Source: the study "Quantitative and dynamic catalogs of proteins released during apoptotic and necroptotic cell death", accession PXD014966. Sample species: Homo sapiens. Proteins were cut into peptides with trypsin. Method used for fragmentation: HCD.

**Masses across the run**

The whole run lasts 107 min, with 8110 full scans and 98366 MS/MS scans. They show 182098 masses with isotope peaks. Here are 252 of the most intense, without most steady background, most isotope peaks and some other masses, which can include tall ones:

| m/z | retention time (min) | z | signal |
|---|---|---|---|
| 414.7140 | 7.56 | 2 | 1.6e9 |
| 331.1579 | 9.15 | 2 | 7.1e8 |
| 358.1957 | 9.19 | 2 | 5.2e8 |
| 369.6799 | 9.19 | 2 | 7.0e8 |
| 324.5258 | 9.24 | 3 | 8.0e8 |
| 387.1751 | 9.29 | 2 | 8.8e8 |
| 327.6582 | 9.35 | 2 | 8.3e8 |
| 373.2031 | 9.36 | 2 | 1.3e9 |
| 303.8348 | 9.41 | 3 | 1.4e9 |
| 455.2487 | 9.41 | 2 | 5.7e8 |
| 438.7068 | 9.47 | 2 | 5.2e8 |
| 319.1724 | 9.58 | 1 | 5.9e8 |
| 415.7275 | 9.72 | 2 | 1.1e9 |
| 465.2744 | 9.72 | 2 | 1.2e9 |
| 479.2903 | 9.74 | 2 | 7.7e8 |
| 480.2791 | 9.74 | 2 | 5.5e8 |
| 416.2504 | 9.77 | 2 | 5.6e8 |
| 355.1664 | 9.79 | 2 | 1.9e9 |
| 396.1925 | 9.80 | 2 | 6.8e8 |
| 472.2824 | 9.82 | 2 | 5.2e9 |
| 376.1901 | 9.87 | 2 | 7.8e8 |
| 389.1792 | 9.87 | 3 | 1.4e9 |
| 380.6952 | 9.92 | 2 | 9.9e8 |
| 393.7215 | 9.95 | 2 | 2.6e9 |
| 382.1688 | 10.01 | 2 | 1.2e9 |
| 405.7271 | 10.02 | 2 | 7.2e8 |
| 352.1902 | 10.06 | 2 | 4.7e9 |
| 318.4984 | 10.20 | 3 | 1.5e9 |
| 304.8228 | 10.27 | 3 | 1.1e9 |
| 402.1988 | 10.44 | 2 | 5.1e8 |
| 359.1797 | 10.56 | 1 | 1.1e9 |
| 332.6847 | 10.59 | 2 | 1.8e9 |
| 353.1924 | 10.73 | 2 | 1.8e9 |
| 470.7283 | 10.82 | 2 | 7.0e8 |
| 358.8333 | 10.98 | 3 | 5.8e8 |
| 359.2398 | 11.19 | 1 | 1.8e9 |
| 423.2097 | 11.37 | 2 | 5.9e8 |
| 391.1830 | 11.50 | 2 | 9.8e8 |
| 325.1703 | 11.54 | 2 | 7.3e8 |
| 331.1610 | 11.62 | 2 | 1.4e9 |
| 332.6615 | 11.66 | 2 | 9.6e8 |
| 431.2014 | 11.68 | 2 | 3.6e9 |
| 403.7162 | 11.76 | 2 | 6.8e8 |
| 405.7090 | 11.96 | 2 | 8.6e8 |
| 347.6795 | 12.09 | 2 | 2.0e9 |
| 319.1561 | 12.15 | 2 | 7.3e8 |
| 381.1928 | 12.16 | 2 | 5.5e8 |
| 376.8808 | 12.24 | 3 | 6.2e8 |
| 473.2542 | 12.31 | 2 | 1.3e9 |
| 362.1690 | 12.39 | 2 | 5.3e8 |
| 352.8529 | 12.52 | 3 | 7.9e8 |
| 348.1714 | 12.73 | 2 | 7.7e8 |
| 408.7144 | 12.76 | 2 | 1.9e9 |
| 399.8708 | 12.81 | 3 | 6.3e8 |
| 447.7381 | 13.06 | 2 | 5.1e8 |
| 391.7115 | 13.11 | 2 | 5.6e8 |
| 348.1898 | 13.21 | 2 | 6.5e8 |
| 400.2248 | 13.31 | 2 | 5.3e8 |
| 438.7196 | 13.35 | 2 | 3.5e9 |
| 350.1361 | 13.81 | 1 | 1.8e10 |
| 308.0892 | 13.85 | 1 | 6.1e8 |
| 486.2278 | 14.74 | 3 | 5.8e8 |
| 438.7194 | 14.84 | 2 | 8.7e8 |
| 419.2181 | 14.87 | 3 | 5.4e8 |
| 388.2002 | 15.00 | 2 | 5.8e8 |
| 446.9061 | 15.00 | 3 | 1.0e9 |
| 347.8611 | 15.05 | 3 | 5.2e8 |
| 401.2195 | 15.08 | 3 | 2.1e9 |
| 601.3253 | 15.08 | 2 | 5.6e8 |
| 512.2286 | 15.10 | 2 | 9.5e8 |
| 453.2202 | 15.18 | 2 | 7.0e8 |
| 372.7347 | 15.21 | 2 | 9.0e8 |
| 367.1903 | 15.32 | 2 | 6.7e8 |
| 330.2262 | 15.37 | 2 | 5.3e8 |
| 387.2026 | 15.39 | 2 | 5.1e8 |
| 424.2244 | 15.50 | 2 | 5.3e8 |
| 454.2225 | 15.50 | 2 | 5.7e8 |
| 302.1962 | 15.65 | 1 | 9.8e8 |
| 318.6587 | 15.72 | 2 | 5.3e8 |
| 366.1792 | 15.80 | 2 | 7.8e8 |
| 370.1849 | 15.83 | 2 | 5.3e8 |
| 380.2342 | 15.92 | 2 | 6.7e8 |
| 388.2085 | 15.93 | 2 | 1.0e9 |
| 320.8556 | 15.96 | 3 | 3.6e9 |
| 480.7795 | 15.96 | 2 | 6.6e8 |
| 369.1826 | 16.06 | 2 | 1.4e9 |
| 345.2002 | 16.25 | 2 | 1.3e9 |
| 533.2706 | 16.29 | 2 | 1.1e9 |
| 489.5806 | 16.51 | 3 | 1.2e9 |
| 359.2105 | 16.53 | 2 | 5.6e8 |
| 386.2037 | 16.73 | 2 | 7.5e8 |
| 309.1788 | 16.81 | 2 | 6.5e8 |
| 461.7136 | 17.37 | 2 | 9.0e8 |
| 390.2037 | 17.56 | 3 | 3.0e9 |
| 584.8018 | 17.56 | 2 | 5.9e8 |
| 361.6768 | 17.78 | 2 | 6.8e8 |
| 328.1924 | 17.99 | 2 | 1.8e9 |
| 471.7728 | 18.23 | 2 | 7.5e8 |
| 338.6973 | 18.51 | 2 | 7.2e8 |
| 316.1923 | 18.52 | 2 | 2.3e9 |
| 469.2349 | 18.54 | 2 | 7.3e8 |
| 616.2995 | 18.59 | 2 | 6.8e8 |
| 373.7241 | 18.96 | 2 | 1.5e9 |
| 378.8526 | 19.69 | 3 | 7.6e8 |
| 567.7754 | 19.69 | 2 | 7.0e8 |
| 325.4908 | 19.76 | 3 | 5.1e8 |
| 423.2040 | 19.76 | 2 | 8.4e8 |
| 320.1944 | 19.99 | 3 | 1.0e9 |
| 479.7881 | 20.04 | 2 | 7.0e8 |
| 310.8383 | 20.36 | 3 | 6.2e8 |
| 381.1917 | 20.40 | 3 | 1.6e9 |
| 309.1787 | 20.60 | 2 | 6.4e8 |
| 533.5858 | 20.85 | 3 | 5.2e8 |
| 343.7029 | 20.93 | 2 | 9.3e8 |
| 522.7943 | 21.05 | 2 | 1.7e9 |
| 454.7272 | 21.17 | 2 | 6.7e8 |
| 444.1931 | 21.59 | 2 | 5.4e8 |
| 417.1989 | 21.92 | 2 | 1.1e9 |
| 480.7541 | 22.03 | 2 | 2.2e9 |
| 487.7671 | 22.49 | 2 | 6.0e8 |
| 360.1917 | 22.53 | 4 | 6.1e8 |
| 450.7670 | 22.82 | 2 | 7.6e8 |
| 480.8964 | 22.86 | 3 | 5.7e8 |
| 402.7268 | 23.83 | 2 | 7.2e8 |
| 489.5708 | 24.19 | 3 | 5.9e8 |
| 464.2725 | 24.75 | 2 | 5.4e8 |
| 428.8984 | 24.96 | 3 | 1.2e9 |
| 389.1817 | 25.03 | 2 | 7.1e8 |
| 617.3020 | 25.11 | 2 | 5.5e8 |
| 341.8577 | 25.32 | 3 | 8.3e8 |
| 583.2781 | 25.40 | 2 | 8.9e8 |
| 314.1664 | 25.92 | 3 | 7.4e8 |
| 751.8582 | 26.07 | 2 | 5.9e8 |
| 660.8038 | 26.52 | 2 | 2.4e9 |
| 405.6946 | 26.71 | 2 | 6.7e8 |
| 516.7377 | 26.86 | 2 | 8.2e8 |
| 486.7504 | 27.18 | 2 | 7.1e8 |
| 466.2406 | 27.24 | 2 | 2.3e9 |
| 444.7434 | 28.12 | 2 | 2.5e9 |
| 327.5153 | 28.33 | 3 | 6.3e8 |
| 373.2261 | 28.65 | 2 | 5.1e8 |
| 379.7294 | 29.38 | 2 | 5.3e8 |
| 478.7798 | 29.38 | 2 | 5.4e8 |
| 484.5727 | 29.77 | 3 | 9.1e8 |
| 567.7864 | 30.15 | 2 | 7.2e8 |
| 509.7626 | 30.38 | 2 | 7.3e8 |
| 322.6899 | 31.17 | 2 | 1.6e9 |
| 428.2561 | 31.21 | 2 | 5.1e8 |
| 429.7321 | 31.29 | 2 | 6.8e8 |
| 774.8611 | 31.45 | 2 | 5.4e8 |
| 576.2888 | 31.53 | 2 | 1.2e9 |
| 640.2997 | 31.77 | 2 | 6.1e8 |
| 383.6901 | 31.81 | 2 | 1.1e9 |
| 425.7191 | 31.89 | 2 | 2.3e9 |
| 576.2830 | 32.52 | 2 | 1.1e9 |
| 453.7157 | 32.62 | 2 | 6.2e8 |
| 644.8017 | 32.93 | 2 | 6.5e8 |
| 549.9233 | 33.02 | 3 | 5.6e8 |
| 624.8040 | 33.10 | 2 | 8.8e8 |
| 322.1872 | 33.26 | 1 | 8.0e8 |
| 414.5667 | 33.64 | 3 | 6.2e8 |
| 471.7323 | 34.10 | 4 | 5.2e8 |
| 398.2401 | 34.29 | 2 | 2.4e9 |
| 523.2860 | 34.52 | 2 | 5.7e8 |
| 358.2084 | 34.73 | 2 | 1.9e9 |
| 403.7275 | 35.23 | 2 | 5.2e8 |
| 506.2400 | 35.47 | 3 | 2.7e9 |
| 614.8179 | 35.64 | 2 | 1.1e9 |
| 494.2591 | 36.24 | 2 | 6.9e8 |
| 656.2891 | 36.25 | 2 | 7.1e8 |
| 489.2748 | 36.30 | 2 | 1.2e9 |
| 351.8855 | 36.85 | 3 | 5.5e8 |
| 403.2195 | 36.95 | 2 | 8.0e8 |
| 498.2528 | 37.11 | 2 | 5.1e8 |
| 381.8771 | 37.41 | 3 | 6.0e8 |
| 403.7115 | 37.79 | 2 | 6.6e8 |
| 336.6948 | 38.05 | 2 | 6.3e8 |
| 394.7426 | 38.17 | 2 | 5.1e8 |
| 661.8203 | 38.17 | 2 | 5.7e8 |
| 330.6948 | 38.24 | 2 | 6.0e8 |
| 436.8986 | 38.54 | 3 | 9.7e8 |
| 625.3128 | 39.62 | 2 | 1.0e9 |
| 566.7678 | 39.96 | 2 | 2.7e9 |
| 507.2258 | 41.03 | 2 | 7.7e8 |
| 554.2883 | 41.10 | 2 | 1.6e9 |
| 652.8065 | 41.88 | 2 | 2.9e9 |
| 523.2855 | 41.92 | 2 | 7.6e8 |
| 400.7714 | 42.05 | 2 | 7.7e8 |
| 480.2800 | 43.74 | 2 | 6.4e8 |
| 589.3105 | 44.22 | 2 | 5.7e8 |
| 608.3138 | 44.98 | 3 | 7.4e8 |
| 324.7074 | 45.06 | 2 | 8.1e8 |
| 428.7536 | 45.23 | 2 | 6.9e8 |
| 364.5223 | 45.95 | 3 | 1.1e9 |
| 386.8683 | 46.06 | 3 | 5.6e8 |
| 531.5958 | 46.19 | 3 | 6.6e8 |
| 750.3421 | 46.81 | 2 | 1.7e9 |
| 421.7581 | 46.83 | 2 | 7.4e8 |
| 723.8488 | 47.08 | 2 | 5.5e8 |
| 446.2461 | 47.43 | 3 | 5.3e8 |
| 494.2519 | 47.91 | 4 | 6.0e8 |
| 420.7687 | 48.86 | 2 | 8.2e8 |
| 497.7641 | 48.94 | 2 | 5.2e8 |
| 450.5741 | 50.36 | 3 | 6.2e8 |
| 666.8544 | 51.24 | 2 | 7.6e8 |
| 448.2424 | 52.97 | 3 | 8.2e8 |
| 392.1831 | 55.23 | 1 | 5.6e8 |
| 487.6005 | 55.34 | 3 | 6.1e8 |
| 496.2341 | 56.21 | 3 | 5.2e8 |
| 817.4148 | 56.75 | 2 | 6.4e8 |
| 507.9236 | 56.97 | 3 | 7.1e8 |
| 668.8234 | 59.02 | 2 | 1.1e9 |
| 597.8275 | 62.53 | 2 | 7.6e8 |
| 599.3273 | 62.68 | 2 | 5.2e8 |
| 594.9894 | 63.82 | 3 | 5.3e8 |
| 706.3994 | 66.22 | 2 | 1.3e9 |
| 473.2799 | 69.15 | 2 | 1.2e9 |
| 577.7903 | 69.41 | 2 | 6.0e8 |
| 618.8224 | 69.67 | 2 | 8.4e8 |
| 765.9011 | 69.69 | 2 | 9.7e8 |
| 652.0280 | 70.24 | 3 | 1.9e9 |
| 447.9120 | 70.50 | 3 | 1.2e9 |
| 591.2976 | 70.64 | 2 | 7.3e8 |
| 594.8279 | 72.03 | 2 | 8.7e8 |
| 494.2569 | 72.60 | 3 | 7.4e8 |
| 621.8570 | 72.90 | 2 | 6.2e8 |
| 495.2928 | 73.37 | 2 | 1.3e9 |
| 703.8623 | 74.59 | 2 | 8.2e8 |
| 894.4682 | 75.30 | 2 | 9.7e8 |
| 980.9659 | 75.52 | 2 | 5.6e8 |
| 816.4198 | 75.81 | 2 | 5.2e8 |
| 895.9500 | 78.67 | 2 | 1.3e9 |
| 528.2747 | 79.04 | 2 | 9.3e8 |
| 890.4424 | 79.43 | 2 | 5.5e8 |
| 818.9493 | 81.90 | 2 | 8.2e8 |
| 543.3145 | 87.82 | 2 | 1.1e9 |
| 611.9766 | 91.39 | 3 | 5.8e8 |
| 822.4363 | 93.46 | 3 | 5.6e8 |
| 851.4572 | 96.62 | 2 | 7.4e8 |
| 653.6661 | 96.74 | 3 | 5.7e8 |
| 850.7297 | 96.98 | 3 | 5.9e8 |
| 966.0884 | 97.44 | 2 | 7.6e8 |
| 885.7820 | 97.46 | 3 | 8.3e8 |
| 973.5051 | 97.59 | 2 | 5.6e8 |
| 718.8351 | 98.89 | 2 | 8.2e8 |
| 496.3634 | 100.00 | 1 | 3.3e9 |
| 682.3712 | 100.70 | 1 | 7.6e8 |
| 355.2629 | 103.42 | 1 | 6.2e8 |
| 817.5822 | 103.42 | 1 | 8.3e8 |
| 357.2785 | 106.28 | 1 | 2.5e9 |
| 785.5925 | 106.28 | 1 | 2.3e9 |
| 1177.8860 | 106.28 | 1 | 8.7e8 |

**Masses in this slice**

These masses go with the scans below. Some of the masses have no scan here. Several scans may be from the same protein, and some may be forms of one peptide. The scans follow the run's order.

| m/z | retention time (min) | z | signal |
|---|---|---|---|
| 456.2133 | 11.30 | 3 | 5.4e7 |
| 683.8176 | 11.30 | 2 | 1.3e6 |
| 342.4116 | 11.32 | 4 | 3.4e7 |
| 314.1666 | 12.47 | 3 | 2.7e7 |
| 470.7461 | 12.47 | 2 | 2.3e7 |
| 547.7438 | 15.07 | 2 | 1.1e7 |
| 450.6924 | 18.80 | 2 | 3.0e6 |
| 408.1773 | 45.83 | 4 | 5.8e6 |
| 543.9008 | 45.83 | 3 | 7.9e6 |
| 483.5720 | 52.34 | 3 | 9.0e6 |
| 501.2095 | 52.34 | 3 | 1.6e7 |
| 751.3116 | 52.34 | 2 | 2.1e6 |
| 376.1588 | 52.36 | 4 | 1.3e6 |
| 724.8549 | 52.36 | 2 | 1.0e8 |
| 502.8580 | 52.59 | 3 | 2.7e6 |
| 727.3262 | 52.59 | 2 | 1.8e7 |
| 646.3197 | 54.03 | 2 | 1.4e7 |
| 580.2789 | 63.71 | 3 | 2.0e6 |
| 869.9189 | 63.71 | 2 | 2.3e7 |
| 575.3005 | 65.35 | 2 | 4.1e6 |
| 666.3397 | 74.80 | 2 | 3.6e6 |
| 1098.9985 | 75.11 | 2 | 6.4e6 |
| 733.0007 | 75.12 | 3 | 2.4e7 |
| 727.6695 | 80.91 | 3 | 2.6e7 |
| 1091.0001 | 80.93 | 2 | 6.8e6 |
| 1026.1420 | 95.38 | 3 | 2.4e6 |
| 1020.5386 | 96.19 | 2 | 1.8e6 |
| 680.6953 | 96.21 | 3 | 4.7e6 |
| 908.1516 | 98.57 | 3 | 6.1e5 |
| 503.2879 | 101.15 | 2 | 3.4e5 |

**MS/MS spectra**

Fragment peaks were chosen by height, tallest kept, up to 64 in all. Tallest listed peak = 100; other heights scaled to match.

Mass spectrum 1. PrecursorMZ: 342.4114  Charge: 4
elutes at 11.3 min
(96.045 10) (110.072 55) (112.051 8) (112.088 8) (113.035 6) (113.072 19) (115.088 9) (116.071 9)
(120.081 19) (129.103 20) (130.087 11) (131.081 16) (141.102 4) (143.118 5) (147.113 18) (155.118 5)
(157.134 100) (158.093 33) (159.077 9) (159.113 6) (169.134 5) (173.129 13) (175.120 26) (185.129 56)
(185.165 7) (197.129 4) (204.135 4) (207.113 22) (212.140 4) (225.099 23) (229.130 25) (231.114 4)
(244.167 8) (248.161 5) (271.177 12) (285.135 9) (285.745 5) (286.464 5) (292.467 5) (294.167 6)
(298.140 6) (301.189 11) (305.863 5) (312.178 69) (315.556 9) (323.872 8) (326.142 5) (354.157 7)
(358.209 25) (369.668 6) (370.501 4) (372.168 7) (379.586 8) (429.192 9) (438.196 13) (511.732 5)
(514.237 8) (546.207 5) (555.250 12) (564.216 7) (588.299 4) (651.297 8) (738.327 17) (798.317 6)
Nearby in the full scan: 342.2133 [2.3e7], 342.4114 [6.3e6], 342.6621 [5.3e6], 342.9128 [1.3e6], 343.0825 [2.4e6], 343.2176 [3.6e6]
Possible peptides:
#1 GTVSFHSHSDHR (confidence 0.99)
Source protein: Cold shock domain-containing protein E1 (CSDE1, O75534)
Peaks accounted for:
- y1, 175.120
- y2, 312.178
- y4, 514.237
- y5, 651.297
- y6, 738.327
- y6++, 369.668
- y7++, 438.196
- y7+++, 292.467
- y8++, 511.732
- y9++, 555.250
- y9+++, 370.501
- b2, 159.077
- b8+++, 285.135
- y1-NH3, 158.093
- y2-H2O, 294.167
- y7-H2O++, 429.192
- a2, 131.081
- int(SFH-H2O), 354.157
- int(SFH), 372.168
- imm(H), 110.072
- imm(R-NH3), 112.088
- imm(F), 120.081

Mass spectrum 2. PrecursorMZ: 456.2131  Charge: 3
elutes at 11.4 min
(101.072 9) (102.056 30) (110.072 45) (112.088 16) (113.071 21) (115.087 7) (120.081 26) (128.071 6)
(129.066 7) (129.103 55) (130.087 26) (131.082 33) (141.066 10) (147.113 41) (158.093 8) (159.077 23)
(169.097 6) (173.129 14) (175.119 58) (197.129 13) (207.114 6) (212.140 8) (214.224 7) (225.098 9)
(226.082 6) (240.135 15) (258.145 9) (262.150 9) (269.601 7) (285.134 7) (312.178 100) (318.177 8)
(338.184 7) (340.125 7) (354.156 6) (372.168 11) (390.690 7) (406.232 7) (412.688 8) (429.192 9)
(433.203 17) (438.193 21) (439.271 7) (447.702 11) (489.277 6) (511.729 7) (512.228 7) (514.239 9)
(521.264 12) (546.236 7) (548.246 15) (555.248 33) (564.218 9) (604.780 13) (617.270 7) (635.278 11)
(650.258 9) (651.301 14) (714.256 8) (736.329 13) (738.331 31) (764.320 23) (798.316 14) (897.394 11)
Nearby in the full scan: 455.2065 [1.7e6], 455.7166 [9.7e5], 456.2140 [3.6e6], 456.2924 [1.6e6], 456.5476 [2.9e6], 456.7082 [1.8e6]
Same neutral mass as scan 1, at another charge and at about the same time. Shared peaks include scan 1's y1, y2, y4, y5, y6, y7++, y8++ and y9++.
Possible peptides:
#1 GTVSFHSHSDHR (confidence 0.99)
Source protein: Cold shock domain-containing protein E1 (CSDE1, O75534)
Peaks accounted for:
- y1, 175.119
- y2, 312.178
- y4, 514.239
- y5, 651.301
- y6, 738.331
- y7++, 438.193
- y8++, 511.729
- y9++, 555.248
- y10++, 604.780
- b2, 159.077
- b3, 258.145
- y1-NH3, 158.093
- y7-H2O++, 429.192
- y9-H2O++, 546.236
- b2-H2O, 141.066
- b3-H2O, 240.135
- a2, 131.082
- int(HS), 225.098
- int(FH), 285.134
- int(HSD), 340.125
- int(SFH-H2O), 354.156
- int(SFH), 372.168
- imm(H), 110.072
- imm(R-NH3), 112.088
- imm(F), 120.081
- y8++ isotope, 512.228

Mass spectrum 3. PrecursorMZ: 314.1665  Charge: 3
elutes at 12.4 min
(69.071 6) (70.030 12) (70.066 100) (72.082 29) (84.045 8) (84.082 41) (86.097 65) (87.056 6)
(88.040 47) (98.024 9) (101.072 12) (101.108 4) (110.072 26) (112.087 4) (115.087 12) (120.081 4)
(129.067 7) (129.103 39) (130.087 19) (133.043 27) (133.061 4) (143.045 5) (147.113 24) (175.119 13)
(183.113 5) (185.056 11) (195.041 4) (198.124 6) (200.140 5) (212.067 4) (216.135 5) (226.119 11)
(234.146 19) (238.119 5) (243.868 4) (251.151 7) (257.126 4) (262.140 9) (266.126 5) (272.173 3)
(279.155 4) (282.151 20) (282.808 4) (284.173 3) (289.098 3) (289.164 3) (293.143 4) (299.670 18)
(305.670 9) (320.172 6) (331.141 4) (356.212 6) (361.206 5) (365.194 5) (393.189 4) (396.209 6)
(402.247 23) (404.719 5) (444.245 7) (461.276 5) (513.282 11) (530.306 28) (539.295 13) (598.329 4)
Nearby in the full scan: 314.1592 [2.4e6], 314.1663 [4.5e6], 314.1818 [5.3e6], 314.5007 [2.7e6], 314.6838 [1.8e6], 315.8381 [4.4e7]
Possible peptides:
#1 DNLHQVSK (confidence 0.99)
Source protein: mRNA turnover protein 4 homolog (MRTO4, Q9UKD2)
Peaks accounted for:
- y1, 147.113
- y2, 234.146
- y4, 461.276
- y5, 598.329
- y5++, 299.670
- y6++, 356.212
- y1-H2O, 129.103
- y1-NH3, 130.087
- y2-H2O, 216.135
- y4-NH3, 444.245
- y7-NH3++, 404.719
- b2-H2O, 212.067
- a1, 88.040
- int(NLH), 365.194
- imm(V), 72.082
- imm(Q-NH3), 84.045
- imm(K-NH3), 84.082
- imm(L/I), 86.097
- imm(N), 87.056
- imm(Q), 101.072
- imm(K), 101.108
- imm(H), 110.072

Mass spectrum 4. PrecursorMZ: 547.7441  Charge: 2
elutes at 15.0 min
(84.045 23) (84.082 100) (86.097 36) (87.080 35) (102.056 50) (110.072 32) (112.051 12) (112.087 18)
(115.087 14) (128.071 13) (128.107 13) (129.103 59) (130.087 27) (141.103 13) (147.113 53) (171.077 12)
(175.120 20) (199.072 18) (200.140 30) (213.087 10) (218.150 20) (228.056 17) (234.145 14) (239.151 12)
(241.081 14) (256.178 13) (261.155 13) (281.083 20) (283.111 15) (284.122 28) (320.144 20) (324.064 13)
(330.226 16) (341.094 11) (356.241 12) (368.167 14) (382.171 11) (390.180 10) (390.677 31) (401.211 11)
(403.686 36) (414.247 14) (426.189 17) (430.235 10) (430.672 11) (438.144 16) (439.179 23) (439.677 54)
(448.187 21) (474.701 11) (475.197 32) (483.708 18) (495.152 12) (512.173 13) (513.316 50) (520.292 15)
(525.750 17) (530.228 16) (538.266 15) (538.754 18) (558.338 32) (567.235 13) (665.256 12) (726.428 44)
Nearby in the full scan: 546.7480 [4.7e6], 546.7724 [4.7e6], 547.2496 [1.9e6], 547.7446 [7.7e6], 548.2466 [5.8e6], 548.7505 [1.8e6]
Possible peptides:
#1 VRGEVAPDAK, carrying an iron(III) ion in place of three protons (+52.911 Da) at an undetermined site (confidence 0.40)
Source protein: Galectin-1 (LGALS1, P09382), if the peptide is right
Peaks accounted for:
- y1, 147.113
- y2, 218.150
- y4, 430.235
- b2, 256.178
- b4, 495.152
- b6, 665.256
- b8++, 439.179
- y1-H2O, 129.103
- y1-NH3, 130.087
- y2-H2O, 200.140
- b2-NH3, 239.151
- imm(K-NH3), 84.082
- imm(R-NH3), 112.087

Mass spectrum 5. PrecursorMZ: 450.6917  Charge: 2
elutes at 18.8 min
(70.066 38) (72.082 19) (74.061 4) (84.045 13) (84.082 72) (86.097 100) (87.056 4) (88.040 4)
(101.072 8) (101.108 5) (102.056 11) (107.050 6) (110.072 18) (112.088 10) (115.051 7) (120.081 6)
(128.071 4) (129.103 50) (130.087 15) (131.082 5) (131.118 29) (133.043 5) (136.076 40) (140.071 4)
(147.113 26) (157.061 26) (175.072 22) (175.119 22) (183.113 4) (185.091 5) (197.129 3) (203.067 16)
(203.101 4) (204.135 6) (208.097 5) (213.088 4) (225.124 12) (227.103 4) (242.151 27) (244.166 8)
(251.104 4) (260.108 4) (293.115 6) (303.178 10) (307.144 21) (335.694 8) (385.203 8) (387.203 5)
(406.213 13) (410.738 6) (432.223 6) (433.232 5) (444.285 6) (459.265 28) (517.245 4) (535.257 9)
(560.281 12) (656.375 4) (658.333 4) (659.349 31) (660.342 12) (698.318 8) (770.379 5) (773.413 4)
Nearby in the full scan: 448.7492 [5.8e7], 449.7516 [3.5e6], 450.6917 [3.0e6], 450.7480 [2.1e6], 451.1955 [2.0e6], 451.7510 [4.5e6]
Possible peptides:
#1 SDYEVC(+57.02)K (confidence 0.99)
Source protein: mRNA turnover protein 4 homolog (MRTO4, Q9UKD2)
Peaks accounted for:
- y1, 147.113
- y2, 307.144
- y3, 406.213
- y4, 535.257
- y5, 698.318
- b2, 203.067
- y1-H2O, 129.103
- y1-NH3, 130.087
- y4-H2O, 517.245
- a2, 175.072
- imm(V), 72.082
- imm(E-H2O), 84.045
- imm(K-NH3), 84.082
- imm(D), 88.040
- imm(K), 101.108
- imm(E), 102.056
- imm(C(cam)), 133.043
- imm(Y), 136.076

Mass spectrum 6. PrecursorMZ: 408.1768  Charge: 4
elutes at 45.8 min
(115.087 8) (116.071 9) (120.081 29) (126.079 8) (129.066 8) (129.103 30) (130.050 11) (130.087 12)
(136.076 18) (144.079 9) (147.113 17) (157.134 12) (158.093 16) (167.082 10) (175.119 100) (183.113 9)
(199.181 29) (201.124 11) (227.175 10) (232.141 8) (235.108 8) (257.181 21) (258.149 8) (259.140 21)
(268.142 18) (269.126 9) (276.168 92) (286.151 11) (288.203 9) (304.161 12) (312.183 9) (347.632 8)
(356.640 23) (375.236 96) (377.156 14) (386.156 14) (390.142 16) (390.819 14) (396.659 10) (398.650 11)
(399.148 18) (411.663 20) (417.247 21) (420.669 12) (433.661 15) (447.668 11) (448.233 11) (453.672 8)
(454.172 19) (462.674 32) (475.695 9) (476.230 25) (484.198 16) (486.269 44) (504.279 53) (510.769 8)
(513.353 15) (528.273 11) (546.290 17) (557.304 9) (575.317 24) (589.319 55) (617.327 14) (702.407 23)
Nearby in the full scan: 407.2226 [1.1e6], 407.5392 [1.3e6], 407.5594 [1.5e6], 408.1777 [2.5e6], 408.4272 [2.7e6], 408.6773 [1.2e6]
Possible peptides:
#1 ERESLQQMAEVTR + an iron(III) ion in place of three protons (+52.911 Da) (site open) (confidence 0.90)
Source protein: Glucosidase 2 subunit beta (PRKCSH, P14314)
Peaks accounted for:
- y1, 175.119
- y2, 276.168
- y3, 375.236
- y4, 504.279
- y5, 575.317
- b2, 286.151
- b7++, 462.674
- y1-NH3, 158.093
- y2-NH3, 259.140
- y4-H2O, 486.269
- y5-H2O, 557.304
- b2-H2O, 268.142
- b2-NH3, 269.126
- b7-H2O++, 453.672
- int(SL-H2O), 183.113
- int(SL), 201.124

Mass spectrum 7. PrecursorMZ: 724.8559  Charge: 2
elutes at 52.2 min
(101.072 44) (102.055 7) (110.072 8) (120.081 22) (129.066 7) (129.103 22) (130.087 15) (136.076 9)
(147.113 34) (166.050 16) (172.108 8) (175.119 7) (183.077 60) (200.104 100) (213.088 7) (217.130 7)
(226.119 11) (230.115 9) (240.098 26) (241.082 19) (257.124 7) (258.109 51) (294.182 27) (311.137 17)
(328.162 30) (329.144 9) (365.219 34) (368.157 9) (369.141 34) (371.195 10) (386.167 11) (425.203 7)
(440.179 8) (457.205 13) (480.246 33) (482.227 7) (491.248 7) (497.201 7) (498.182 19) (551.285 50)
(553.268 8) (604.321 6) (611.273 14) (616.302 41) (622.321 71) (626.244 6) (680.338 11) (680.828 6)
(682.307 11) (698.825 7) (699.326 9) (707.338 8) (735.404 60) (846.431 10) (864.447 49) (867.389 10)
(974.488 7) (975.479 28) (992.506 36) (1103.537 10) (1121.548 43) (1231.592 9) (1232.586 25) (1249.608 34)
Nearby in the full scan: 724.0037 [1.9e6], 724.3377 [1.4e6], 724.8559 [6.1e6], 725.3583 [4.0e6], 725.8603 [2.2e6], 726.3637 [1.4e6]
Possible peptides:
#1 AQQEQELAADAFK (confidence 0.99)
Source protein: Glucosidase 2 subunit beta (PRKCSH, P14314)
Peaks accounted for:
- y1, 147.113
- y2, 294.182
- y3, 365.219
- y4, 480.246
- y5, 551.285
- y6, 622.321
- y7, 735.404
- y8, 864.447
- y9, 992.506
- y10, 1121.548
- y11, 1249.608
- b2, 200.104
- b3, 328.162
- b4, 457.205
- y1-H2O, 129.103
- y1-NH3, 130.087
- y8-H2O, 846.431
- y9-H2O, 974.488
- y9-NH3, 975.479
- y10-H2O, 1103.537
- y11-H2O, 1231.592
- y11-NH3, 1232.586
- y11-H2O++, 616.302
- y12-H2O++, 680.338
- y12-NH3++, 680.828
- b2-NH3, 183.077
- b3-NH3, 311.137
- b4-NH3, 440.179
- a2, 172.108
- int(QE-CO), 230.115
- int(QE-H2O), 240.098
- int(QQ), 257.124
- int(QE), 258.109
- int(AADA), 329.144
- int(QQE-H2O), 368.157
- int(QEL), 371.195
- int(QQE), 386.167
- imm(Q), 101.072
- imm(E), 102.055
- imm(F), 120.081

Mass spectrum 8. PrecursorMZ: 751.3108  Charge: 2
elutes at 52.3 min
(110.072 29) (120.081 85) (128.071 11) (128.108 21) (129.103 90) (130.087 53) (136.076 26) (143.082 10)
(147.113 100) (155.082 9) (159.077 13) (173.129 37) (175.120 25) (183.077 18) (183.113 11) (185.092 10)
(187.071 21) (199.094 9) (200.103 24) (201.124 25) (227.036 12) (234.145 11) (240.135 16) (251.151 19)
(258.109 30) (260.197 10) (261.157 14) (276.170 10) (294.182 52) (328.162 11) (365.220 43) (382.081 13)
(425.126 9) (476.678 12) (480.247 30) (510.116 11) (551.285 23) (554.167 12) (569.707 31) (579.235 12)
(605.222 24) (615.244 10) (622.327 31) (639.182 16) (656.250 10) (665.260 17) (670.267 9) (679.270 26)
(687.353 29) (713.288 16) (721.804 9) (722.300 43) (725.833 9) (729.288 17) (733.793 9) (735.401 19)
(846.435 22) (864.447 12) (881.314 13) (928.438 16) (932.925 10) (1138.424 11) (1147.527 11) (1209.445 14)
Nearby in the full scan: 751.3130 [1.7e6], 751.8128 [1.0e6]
Relative to scan 7, the neutral mass is about 52.91 Da heavier. The peaks in common include scan 7's y1, y2, y3, y4, y5, y6, y7 and y8. Shifted by that mass: that scan's b4 to 510.116.
Possible peptides:
#1 AQQEQELAADAFK plus an iron(III) ion in place of three protons (+52.911 Da), site not determined (confidence 0.90)
Source protein: Glucosidase 2 subunit beta (PRKCSH, P14314)
Peaks accounted for:
- y1, 147.113
- y2, 294.182
- y3, 365.220
- y4, 480.247
- y5, 551.285
- y6, 622.327
- y7, 735.401
- y8, 864.447
- b2, 200.103
- b3, 328.162
- b4, 510.116
- y1-H2O, 129.103
- y1-NH3, 130.087
- y2-H2O, 276.170
- y8-H2O, 846.435
- b2-NH3, 183.077
- int(AAD), 258.109
- imm(F), 120.081

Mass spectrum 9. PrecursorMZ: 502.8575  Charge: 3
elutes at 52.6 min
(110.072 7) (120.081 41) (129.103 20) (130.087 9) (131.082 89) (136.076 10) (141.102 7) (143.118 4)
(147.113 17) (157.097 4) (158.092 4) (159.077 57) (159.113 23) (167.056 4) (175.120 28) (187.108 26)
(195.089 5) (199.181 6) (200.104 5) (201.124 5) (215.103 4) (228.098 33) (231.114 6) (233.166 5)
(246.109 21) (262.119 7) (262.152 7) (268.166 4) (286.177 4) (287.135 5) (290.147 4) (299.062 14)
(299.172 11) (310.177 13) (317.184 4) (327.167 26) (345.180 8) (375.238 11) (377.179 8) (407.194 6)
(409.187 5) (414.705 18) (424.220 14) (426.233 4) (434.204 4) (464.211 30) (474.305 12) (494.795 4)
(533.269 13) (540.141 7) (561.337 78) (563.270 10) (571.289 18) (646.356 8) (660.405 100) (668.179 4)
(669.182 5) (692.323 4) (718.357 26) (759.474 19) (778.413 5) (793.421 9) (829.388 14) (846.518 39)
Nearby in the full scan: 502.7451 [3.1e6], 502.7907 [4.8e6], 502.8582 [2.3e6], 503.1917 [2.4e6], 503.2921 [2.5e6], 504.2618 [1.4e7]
Possible peptides:
#1 VGDDVEFEVSSDR and an iron(III) ion in place of three protons (+52.911 Da), position not fixed by the fragments (confidence 0.75)
Source protein: Cold shock domain-containing protein E1 (CSDE1, O75534), if the peptide is right
Peaks accounted for:
- y1, 175.120
- y2, 290.147
- y3, 377.179
- y4, 464.211
- y6, 692.323
- b2, 157.097
- b6, 668.179
- y1-NH3, 158.092
- a2, 129.103
- imm(F), 120.081

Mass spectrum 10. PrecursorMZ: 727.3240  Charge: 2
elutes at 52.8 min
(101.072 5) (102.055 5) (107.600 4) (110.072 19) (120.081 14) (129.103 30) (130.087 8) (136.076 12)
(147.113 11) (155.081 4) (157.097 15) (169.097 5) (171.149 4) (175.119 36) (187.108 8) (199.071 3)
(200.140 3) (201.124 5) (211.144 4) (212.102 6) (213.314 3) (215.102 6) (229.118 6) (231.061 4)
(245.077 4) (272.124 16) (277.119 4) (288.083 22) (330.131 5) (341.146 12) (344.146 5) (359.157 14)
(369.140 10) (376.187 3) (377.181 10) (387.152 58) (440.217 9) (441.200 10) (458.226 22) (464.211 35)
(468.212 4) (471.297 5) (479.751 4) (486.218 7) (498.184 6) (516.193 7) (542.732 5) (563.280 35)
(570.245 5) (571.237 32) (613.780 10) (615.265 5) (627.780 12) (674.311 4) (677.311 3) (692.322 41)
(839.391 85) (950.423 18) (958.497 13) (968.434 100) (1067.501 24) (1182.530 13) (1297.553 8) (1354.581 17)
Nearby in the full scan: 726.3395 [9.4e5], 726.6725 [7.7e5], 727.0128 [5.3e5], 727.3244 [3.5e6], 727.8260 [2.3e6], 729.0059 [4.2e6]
Possible peptides:
#1 VGDDVEFEVSSDR (confidence 0.99)
Source protein: Cold shock domain-containing protein E1 (CSDE1, O75534)
Peaks accounted for:
- y1, 175.119
- y3, 377.181
- y4, 464.211
- y5, 563.280
- y6, 692.322
- y7, 839.391
- y8, 968.434
- y9, 1067.501
- y10, 1182.530
- y11, 1297.553
- y12, 1354.581
- b2, 157.097
- b3, 272.124
- b4, 387.152
- b5, 486.218
- b6, 615.265
- y6-H2O, 674.311
- y8-H2O, 950.423
- b4-H2O, 369.140
- b5-H2O, 468.212
- a2, 129.103
- a4, 359.157
- a5, 458.226
- int(VS-H2O), 169.097
- int(VS), 187.108
- int(VE-CO), 201.124
- int(DV), 215.102
- int(VE), 229.118
- int(DD), 231.061
- int(EF), 277.119
- int(GDD), 288.083
- int(DDV), 330.131
- int(DVE), 344.146
- int(VEF), 376.187
- imm(E), 102.055
- imm(F), 120.081

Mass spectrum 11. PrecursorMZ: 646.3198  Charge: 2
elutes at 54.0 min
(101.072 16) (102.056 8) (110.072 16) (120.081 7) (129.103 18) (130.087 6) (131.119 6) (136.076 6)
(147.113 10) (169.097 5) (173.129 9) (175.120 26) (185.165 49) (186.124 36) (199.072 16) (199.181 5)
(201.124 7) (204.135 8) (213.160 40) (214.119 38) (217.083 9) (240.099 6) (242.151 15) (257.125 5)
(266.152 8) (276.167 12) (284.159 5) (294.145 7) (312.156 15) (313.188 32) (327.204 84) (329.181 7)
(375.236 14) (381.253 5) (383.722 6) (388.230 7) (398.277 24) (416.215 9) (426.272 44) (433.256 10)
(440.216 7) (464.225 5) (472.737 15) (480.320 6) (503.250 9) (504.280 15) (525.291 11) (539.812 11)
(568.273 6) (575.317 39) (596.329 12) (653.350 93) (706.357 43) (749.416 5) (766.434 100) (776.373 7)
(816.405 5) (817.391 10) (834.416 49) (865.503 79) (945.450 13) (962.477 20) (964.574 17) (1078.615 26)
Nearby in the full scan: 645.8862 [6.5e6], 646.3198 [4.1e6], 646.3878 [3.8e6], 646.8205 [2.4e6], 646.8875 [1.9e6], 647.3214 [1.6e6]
Relative to scan 6, this peptide measures about 338.05 Da lighter. Recurring here: scan 6's y1, y2, y3, y4 and y5.
Possible peptides:
#1 ESLQQMAEVTR (confidence 0.99)
Source protein: Glucosidase 2 subunit beta (PRKCSH, P14314)
Peaks accounted for:
- y1, 175.120
- y2, 276.167
- y3, 375.236
- y4, 504.280
- y5, 575.317
- y6, 706.357
- y7, 834.416
- y8, 962.477
- b2, 217.083
- y7-H2O, 816.405
- y7-NH3, 817.391
- y8-NH3, 945.450
- y8-H2O++, 472.737
- b2-H2O, 199.072
- b3-H2O, 312.156
- b4-H2O, 440.216
- b5-H2O, 568.273
- a1, 102.056
- int(SLQ), 329.181
- imm(Q), 101.072
Likely also present: LVNVVLGAHNVR/2 at m/z 645.89, with b2 213.160, b3 327.204, y3 388.230, b4 426.272, y4 525.291, y5 596.329, y6 653.350, y7 766.434, y8 865.503, y9 964.574, y10 1078.615

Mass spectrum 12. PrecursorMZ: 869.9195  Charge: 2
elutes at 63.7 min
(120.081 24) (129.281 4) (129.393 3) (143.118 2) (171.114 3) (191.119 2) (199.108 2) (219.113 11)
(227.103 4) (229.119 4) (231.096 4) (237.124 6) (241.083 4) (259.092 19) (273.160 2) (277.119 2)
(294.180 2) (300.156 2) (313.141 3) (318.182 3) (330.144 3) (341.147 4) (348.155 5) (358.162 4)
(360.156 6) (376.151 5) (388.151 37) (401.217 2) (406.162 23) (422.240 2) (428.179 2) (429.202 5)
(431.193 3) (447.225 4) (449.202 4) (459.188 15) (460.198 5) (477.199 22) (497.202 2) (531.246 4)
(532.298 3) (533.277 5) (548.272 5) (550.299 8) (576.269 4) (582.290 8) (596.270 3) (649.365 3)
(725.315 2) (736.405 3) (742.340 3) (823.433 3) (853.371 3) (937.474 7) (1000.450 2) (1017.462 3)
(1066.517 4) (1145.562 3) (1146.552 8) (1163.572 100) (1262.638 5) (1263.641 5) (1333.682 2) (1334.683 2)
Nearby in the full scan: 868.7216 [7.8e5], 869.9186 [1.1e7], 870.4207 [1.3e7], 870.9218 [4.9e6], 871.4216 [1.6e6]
Possible peptides:
#1 EEFAVPENSSVQQFK (confidence 0.99)
Source protein: Ubiquilin-1 (UBQLN1, Q9UMX0) (or a close relative)
Peaks accounted for:
- y2, 294.180
- y3, 422.240
- y4, 550.299
- y5, 649.365
- y6, 736.405
- y7, 823.433
- y8, 937.474
- y9, 1066.517
- y10, 1163.572
- y10++, 582.290
- y11, 1262.638
- y12, 1333.682
- b2, 259.092
- b3, 406.162
- b4, 477.199
- b5, 576.269
- y4-NH3, 533.277
- y10-H2O, 1145.562
- y10-NH3, 1146.552
- b2-H2O, 241.083
- b3-H2O, 388.151
- b4-H2O, 459.188
- a2, 231.096
- a4, 449.202
- a5, 548.272
- int(AV-CO), 143.118
- int(AV), 171.114
- int(FA-CO), 191.119
- int(PE-CO), 199.108
- int(FA), 219.113
- int(PE), 227.103
- int(EF), 277.119
- int(FAV), 318.182
- int(EFA-H2O), 330.144
- int(PEN), 341.147
- int(EFA), 348.155
- int(PENS), 428.179
- int(EFAV), 447.225
- imm(F), 120.081
- y11 isotope, 1263.641
- y12 isotope, 1334.683

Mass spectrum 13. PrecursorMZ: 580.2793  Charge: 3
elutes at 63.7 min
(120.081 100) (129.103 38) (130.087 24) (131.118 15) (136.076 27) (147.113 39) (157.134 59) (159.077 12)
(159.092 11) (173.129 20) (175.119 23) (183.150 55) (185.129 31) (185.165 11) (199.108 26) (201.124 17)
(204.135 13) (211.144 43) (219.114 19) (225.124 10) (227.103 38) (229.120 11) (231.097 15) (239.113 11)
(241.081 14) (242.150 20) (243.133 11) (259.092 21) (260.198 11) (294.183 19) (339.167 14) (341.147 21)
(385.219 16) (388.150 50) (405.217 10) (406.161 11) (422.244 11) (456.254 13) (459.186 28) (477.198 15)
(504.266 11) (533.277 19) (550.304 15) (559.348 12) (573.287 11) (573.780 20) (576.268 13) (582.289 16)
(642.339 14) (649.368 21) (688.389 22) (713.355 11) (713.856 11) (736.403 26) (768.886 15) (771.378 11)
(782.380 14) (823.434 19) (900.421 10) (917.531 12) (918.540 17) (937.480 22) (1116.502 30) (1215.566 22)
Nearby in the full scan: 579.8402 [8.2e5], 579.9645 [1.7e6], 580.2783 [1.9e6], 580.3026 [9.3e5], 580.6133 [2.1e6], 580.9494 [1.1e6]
The same neutral mass as scan 12, in a different charge state and at about the same time. Recurring here: that scan's y2, y3, y4, y5, y6, y7, y8 and y10++.
Possible peptides:
#1 EEFAVPENSSVQQFK (confidence 0.99)
Source protein: Ubiquilin-1 (UBQLN1, Q9UMX0) (or a close relative)
Peaks accounted for:
- y1, 147.113
- y2, 294.183
- y3, 422.244
- y4, 550.304
- y5, 649.368
- y6, 736.403
- y7, 823.434
- y8, 937.480
- y10++, 582.289
- b2, 259.092
- b3, 406.161
- b4, 477.198
- b5, 576.268
- y1-H2O, 129.103
- y1-NH3, 130.087
- y3-NH3, 405.217
- y4-NH3, 533.277
- y10-H2O++, 573.287
- y10-NH3++, 573.780
- b2-H2O, 241.081
- b3-H2O, 388.150
- b4-H2O, 459.186
- a2, 231.097
- int(PE-CO), 199.108
- int(FA), 219.114
- int(PE), 227.103
- int(PEN), 341.147
- imm(F), 120.081

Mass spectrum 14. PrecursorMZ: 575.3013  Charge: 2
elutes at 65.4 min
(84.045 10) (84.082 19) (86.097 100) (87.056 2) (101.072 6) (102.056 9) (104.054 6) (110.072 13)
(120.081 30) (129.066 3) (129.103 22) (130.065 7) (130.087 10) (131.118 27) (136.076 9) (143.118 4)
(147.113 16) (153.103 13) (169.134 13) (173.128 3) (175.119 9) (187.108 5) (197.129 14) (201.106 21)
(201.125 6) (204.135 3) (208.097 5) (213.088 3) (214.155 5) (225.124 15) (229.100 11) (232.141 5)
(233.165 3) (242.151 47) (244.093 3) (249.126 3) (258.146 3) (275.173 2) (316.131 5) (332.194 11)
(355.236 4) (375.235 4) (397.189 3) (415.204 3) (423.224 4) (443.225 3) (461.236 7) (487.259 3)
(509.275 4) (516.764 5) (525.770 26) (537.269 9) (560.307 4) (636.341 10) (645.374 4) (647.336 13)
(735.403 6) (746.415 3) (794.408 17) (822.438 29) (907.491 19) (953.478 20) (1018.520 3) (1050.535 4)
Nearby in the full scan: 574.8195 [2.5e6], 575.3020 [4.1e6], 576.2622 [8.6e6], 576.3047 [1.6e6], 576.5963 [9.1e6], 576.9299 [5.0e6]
Possible peptides:
#1 VPMSVVNFEK (confidence 0.99)
Source protein: Large ribosomal subunit protein bL9m (MRPL9, Q9BYD2)
Peaks accounted for:
- y1, 147.113
- y3, 423.224
- y4, 537.269
- y5, 636.341
- y6, 735.403
- y7, 822.438
- y8, 953.478
- y9, 1050.535
- y9++, 525.770
- b2, 197.129
- b4, 415.204
- y1-H2O, 129.103
- y1-NH3, 130.087
- y2-H2O, 258.146
- y9-H2O++, 516.764
- b4-H2O, 397.189
- a2, 169.134
- int(PMS), 316.131
- imm(E-H2O), 84.045
- imm(K-NH3), 84.082
- imm(N), 87.056
- imm(E), 102.056
- imm(M), 104.054
- imm(F), 120.081

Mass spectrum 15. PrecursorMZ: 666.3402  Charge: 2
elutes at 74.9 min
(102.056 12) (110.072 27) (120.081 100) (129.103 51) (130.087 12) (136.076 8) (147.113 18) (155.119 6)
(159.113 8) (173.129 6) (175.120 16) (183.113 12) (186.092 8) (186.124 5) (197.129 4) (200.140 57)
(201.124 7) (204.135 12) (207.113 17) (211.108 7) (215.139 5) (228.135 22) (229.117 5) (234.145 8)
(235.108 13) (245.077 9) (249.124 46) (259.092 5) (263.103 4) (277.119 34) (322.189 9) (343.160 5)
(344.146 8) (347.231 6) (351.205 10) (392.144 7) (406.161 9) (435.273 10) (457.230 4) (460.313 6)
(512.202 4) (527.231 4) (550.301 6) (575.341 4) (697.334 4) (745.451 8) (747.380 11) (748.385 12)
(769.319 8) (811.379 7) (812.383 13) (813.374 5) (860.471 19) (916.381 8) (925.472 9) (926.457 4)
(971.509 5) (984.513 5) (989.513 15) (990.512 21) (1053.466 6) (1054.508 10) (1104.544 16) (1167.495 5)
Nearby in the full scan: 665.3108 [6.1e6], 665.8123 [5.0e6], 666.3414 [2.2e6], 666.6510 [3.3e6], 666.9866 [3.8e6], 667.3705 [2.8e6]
Possible peptides: no confident match
Part of the spectrum fits: FEELNM(+15.99)DLFR/2 at m/z 665.31, with y1 175.120, b2 277.119, y2 322.189, b3 406.161, y3 435.273, y4 550.301, y5 697.334, y6 811.379

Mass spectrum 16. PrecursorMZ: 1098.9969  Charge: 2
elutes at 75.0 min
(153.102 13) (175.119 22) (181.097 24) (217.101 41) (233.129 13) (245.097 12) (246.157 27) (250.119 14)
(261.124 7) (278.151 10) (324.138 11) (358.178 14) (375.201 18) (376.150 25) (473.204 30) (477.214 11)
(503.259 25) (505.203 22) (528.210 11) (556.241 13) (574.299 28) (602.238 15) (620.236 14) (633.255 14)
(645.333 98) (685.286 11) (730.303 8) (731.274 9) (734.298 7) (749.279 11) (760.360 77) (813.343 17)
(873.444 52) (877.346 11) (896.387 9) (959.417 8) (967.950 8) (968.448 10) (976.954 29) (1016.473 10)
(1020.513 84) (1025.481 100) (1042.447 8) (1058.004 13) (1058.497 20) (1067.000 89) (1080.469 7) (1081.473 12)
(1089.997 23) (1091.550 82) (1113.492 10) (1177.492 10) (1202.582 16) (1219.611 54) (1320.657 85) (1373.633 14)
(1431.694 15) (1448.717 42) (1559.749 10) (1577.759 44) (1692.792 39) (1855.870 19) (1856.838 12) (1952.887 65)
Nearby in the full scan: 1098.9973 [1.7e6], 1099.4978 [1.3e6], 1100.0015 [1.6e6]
Possible peptides:
#1 M(+15.99)PPYDEQTQAFIDAAQEAR (confidence 0.99)
Source protein: Glucosidase 2 subunit beta (PRKCSH, P14314)
Peaks accounted for:
- y1, 175.119
- y2, 246.157
- y3, 375.201
- y4, 503.259
- y5, 574.299
- y6, 645.333
- y7, 760.360
- y8, 873.444
- y9, 1020.513
- y10, 1091.550
- y11, 1219.611
- y12, 1320.657
- y13, 1448.717
- y14, 1577.759
- y15, 1692.792
- y17, 1952.887
- y17++, 976.954
- y18++, 1025.481
- b2, 245.097
- b5, 620.236
- b6, 749.279
- b7, 877.346
- b10, 1177.492
- y11-NH3, 1202.582
- y13-NH3, 1431.694
- y14-H2O, 1559.749
- y17-H2O++, 967.950
- y17-NH3++, 968.448
- y18-H2O++, 1016.473
- b2-CH4SO, 181.097
- b3-CH4SO, 278.151
- b3-H2O, 324.138
- b5-CH4SO, 556.241
- b6-CH4SO, 685.286
- b6-H2O, 731.274
- b7-CH4SO, 813.343
- b9-CH4SO, 1042.447
- b10-CH4SO, 1113.492
- b12-CH4SO, 1373.633
- a2, 217.101
- precursor-CH4SO++, 1067.000
- precursor-H2O++, 1089.997
- int(PY-CO), 233.129
- int(PY), 261.124
- int(PPY), 358.178
- int(PYD), 376.150
- int(PPYD), 473.204
- int(PYDEQ), 633.255
- int(PPYDEQ), 730.303
- int(PYDEQT), 734.298

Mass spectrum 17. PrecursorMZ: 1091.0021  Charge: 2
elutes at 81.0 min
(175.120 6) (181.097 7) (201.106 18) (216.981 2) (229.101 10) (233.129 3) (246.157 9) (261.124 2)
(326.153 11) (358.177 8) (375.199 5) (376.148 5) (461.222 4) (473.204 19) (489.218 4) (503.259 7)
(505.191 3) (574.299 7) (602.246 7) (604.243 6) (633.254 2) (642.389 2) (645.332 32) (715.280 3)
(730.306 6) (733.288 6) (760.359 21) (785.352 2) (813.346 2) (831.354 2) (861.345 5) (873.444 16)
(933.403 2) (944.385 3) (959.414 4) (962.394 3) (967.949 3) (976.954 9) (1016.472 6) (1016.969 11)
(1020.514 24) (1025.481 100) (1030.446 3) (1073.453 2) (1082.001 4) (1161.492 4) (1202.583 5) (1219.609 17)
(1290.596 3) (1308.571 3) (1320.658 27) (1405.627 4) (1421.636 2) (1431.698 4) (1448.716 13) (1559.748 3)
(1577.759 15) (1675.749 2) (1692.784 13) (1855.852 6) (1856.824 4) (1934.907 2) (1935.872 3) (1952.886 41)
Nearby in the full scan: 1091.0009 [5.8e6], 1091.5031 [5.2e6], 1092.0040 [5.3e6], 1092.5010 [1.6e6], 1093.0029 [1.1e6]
Against scan 16, the neutral mass is about 15.99 Da lighter. Shared peaks include that scan's y11, y12, y13, y14, y15, y17, y17++ and y18++. Moved by the same mass: scan 16's b2 to 229.101, b5 to 604.243, b6 to 733.288, b7 to 861.345, b10 to 1161.492.
Possible peptides:
#1 MPPYDEQTQAFIDAAQEAR (confidence 0.99)
Source protein: Glucosidase 2 subunit beta (PRKCSH, P14314)
Peaks accounted for:
- y1, 175.120
- y2, 246.157
- y3, 375.199
- y4, 503.259
- y5, 574.299
- y6, 645.332
- y7, 760.359
- y8, 873.444
- y9, 1020.514
- y11, 1219.609
- y12, 1320.658
- y13, 1448.716
- y14, 1577.759
- y15, 1692.784
- y16, 1855.852
- y17, 1952.886
- y17++, 976.954
- y18++, 1025.481
- b2, 229.101
- b3, 326.153
- b4, 489.218
- b5, 604.243
- b6, 733.288
- b7, 861.345
- b8, 962.394
- b10, 1161.492
- b12, 1421.636
- y3-NH3, 358.177
- y11-NH3, 1202.583
- y13-NH3, 1431.698
- y14-H2O, 1559.748
- y15-NH3, 1675.749
- y17-H2O, 1934.907
- y17-H2O++, 967.949
- y18-H2O++, 1016.472
- y18-NH3++, 1016.969
- b6-H2O, 715.280
- b8-H2O, 944.385
- a2, 201.106
- a4, 461.222
- precursor-H2O++, 1082.001
- int(PY-CO), 233.129
- int(PY), 261.124
- int(PYD), 376.148
- int(PPYD), 473.204
- int(PYDE), 505.191
- int(PPYDE), 602.246
- int(PYDEQ), 633.254
- int(PPYDEQ), 730.306

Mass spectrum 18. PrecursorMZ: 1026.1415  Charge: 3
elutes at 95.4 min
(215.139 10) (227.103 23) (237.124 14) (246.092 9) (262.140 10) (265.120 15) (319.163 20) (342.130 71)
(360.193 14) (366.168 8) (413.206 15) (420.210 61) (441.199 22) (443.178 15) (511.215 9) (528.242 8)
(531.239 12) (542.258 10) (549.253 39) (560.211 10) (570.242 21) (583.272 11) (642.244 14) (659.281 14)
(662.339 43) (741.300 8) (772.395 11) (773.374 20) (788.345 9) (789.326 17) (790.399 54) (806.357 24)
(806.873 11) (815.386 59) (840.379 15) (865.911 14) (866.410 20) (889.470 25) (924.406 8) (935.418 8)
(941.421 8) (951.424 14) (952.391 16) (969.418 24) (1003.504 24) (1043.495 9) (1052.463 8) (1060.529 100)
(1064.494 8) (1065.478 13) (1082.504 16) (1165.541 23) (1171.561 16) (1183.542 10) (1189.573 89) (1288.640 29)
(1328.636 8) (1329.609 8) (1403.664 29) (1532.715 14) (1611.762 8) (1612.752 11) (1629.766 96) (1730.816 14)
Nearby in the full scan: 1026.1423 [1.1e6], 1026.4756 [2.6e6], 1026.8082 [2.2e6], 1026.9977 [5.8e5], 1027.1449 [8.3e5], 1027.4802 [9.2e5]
Possible peptides:
#1 MNGQEVFYLTYTPEDVEGNVQLETGDK (confidence 0.99)
Source protein: a variant or close relative of Cold shock domain-containing protein E1 (CSDE1, O75534)
Peaks accounted for:
- y2, 262.140
- y3, 319.163
- y4, 420.210
- y5, 549.253
- y6, 662.339
- y7, 790.399
- y8, 889.470
- y9, 1003.504
- y10, 1060.529
- y11, 1189.573
- y12, 1288.640
- y13, 1403.664
- y14, 1532.715
- y15, 1629.766
- y15++, 815.386
- y16, 1730.816
- y16++, 865.911
- b2, 246.092
- b5, 560.211
- b6, 659.281
- b7, 806.357
- b8, 969.418
- b9, 1082.504
- b10, 1183.542
- y5-H2O, 531.239
- y7-NH3, 773.374
- y10-NH3, 1043.495
- y11-H2O, 1171.561
- y15-H2O, 1611.762
- y15-NH3, 1612.752
- y15-NH3++, 806.873
- b7-H2O, 788.345
- b7-NH3, 789.326
- b8-NH3, 952.391
- b9-H2O, 1064.494
- b9-NH3, 1065.478
- b10-H2O, 1165.541
- a8, 941.421
- int(LT), 215.139
- int(PE), 227.103
- int(TY-CO), 237.124
- int(TY), 265.120
- int(PED), 342.130
- int(TYT), 366.168
- int(PEDV), 441.199
- int(TPED), 443.178
- int(PEDVE), 570.242
- y16++ isotope, 866.410

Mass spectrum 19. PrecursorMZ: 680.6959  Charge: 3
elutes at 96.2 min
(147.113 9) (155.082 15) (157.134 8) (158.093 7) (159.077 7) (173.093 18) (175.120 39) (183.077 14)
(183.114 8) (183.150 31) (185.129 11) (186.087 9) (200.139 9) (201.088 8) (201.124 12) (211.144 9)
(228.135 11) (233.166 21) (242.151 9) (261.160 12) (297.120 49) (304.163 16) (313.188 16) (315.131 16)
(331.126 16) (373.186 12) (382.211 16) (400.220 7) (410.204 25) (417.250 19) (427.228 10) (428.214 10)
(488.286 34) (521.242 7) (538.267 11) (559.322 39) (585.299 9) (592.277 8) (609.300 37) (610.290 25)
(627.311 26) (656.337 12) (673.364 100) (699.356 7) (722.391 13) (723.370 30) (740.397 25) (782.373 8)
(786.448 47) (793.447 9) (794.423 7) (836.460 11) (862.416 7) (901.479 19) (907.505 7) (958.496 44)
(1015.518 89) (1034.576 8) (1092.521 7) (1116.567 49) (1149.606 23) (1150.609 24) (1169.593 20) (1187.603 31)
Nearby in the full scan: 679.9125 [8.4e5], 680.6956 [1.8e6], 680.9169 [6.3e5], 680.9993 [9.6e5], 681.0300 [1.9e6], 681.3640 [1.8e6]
Possible peptides:
#1 EANLQALIATGGDINAAIER (confidence 0.99)
Source protein: Ubiquilin-1 (UBQLN1, Q9UMX0) (or a close relative)
Peaks accounted for:
- y1, 175.120
- y2, 304.163
- y3, 417.250
- y4, 488.286
- y5, 559.322
- y6, 673.364
- y7, 786.448
- y8, 901.479
- y9, 958.496
- y10, 1015.518
- y11, 1116.567
- y12, 1187.603
- b2, 201.088
- b3, 315.131
- b4, 428.214
- b6, 627.311
- b7, 740.397
- y1-NH3, 158.093
- y3-NH3, 400.220
- y6-NH3, 656.337
- y12-H2O, 1169.593
- y12-H2O++, 585.299
- b2-H2O, 183.077
- b3-H2O, 297.120
- b4-H2O, 410.204
- b5-H2O, 538.267
- b6-H2O, 609.300
- b6-NH3, 610.290
- b7-H2O, 722.391
- b7-NH3, 723.370
- b8-NH3, 836.460
- a2, 173.093
- int(AL-CO), 157.134
- int(TG), 159.077
- int(AL), 185.129
- int(AN), 186.087
- int(NL-CO), 200.139
- int(NL), 228.135
- int(LQ), 242.151
- int(LQA), 313.188
- int(TGGD), 331.126
- int(ANLQ), 427.228

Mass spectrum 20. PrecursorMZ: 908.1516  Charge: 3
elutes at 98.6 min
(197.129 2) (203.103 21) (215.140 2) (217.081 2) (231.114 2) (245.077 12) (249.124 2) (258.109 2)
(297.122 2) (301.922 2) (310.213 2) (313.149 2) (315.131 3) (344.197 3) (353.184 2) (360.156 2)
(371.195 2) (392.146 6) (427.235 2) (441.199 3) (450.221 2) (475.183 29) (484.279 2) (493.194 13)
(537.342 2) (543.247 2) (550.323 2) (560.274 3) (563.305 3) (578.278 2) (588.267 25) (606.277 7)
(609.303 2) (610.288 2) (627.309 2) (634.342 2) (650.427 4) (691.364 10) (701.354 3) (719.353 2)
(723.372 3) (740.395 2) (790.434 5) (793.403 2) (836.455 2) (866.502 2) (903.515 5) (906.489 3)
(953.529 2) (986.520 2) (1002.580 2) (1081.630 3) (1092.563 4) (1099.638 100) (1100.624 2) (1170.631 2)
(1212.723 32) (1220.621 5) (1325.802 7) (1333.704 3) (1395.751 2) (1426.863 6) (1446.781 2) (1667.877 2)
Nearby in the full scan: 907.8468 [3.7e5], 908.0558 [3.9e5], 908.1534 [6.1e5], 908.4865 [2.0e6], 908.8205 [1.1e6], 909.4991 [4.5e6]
Relative to scan 19, the neutral mass is about 682.37 Da heavier. The peaks in common include scan 19's b3, b6 and b7. Shifted by that mass: scan 19's y2 to 986.520 (y9 here), y4 to 1170.631 (y11 here).
Possible peptides:
#1 EANLQALIATGGDINAAIERLLGSQPS (confidence 0.60)
Source protein: Ubiquilin-1 (UBQLN1, Q9UMX0) (or a close relative), if the peptide is right
Peaks accounted for:
- y2, 203.103
- y9, 986.520
- y11, 1170.631
- b3, 315.131
- b6, 627.309
- b7, 740.395
- y3-H2O, 313.149
- b3-H2O, 297.122
- b6-H2O, 609.303
- b6-NH3, 610.288
- b7-NH3, 723.372
- b8-NH3, 836.455

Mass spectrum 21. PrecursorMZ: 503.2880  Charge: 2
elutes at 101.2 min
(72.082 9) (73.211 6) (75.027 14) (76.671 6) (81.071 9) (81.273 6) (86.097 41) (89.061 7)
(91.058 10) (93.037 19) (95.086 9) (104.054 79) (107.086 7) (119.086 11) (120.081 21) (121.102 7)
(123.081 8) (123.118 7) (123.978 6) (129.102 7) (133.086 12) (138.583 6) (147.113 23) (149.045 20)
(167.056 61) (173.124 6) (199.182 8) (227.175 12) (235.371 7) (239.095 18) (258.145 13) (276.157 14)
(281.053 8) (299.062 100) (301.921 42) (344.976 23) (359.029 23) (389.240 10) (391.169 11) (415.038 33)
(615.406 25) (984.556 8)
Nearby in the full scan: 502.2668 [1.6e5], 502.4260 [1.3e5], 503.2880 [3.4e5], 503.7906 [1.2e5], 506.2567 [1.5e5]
Possible peptides:
#1 KDM(+15.99)IILEK (confidence 0.98)
Source protein: Mitochondrial calcium uniporter regulator 1 (MCUR1, Q96AQ8)
Peaks accounted for:
- y1, 147.113
- y2, 276.157
- y3, 389.240
- y5, 615.406
- b3, 391.169
- y1-H2O, 129.102
- y2-H2O, 258.145
- imm(L/I), 86.097
- imm(M), 104.054

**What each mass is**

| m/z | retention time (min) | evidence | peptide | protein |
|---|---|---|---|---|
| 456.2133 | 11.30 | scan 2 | GTVSFHSHSDHR | CSDE1 |
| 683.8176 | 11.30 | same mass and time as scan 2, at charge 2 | GTVSFHSHSDHR | CSDE1 |
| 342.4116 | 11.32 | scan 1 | GTVSFHSHSDHR | CSDE1 |
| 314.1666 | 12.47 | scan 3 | DNLHQVSK | MRTO4 |
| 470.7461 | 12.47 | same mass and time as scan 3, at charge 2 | DNLHQVSK | MRTO4 |
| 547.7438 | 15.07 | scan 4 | VRGEVAPDAK, carrying an iron(III) ion in place of three protons (+52.911 Da) at an undetermined site (only a guess) | LGALS1, if the peptide is right |
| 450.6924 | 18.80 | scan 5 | SDYEVC(+57.02)K | MRTO4 |
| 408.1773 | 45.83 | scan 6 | ERESLQQMAEVTR + an iron(III) ion in place of three protons (+52.911 Da) (site open) | PRKCSH |
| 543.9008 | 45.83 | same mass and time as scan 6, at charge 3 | ERESLQQMAEVTR, carrying an iron(III) ion in place of three protons (+52.911 Da) at an undetermined site | PRKCSH |
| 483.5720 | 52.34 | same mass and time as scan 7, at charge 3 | AQQEQELAADAFK | PRKCSH |
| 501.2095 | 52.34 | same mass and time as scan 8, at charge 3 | AQQEQELAADAFK + an iron(III) ion in place of three protons (+52.911 Da) (site open) | PRKCSH |
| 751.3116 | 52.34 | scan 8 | AQQEQELAADAFK plus an iron(III) ion in place of three protons (+52.911 Da), site not determined | PRKCSH |
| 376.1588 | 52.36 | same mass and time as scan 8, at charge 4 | AQQEQELAADAFK + an iron(III) ion in place of three protons (+52.911 Da) (site open) | PRKCSH |
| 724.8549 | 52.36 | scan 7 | AQQEQELAADAFK | PRKCSH |
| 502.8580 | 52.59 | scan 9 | VGDDVEFEVSSDR with an iron(III) ion in place of three protons (+52.911 Da) (unlocalised) (uncertain) | CSDE1, if the peptide is right |
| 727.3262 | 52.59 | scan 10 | VGDDVEFEVSSDR | CSDE1 |
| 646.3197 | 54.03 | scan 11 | ESLQQMAEVTR | PRKCSH |
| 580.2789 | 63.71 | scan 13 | EEFAVPENSSVQQFK | UBQLN1 (or a close relative) |
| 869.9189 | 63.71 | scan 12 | EEFAVPENSSVQQFK | UBQLN1 (or a close relative) |
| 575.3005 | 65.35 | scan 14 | VPMSVVNFEK | MRPL9 |
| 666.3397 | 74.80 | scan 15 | unknown | - |
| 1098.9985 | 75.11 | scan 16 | M(+15.99)PPYDEQTQAFIDAAQEAR | PRKCSH |
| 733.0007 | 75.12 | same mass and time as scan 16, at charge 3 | M(+15.99)PPYDEQTQAFIDAAQEAR | PRKCSH |
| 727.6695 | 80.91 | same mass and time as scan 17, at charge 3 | MPPYDEQTQAFIDAAQEAR | PRKCSH |
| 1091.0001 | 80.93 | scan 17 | MPPYDEQTQAFIDAAQEAR | PRKCSH |
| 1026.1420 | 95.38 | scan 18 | MNGQEVFYLTYTPEDVEGNVQLETGDK | a variant or close relative of CSDE1 |
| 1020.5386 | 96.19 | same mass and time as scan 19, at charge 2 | EANLQALIATGGDINAAIER | UBQLN1 (or a close relative) |
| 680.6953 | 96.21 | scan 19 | EANLQALIATGGDINAAIER | UBQLN1 (or a close relative) |
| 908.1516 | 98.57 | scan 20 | EANLQALIATGGDINAAIERLLGSQPS (uncertain) | UBQLN1 (or a close relative), if the peptide is right |
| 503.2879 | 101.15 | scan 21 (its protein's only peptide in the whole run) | KDM(+15.99)IILEK | MCUR1 (rests on one peptide) |

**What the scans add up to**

- Scans 1, 2, 10 and 18: 3 peptides of Cold shock domain-containing protein E1 (CSDE1, O75534) or of its close relatives. Scan 9 may belong here too.
- Scans 3 and 5: 2 peptides of mRNA turnover protein 4 homolog (MRTO4, Q9UKD2). These scans cover residues 87-94 and 171-177 of its 239 residues.
- Scans 6, 7, 8, 11, 16 and 17: 4 peptides of Glucosidase 2 subunit beta (PRKCSH, P14314). These scans cover residues 123-135, 207-219 and 356-374 of its 528 residues.
- Scans 12, 13 and 19: 2 peptides of Ubiquilin-1 (UBQLN1, Q9UMX0). These scans cover residues 48-62 and 563-582 of its 589 residues. Each could also come from a close relative. Scan 20 may belong here too.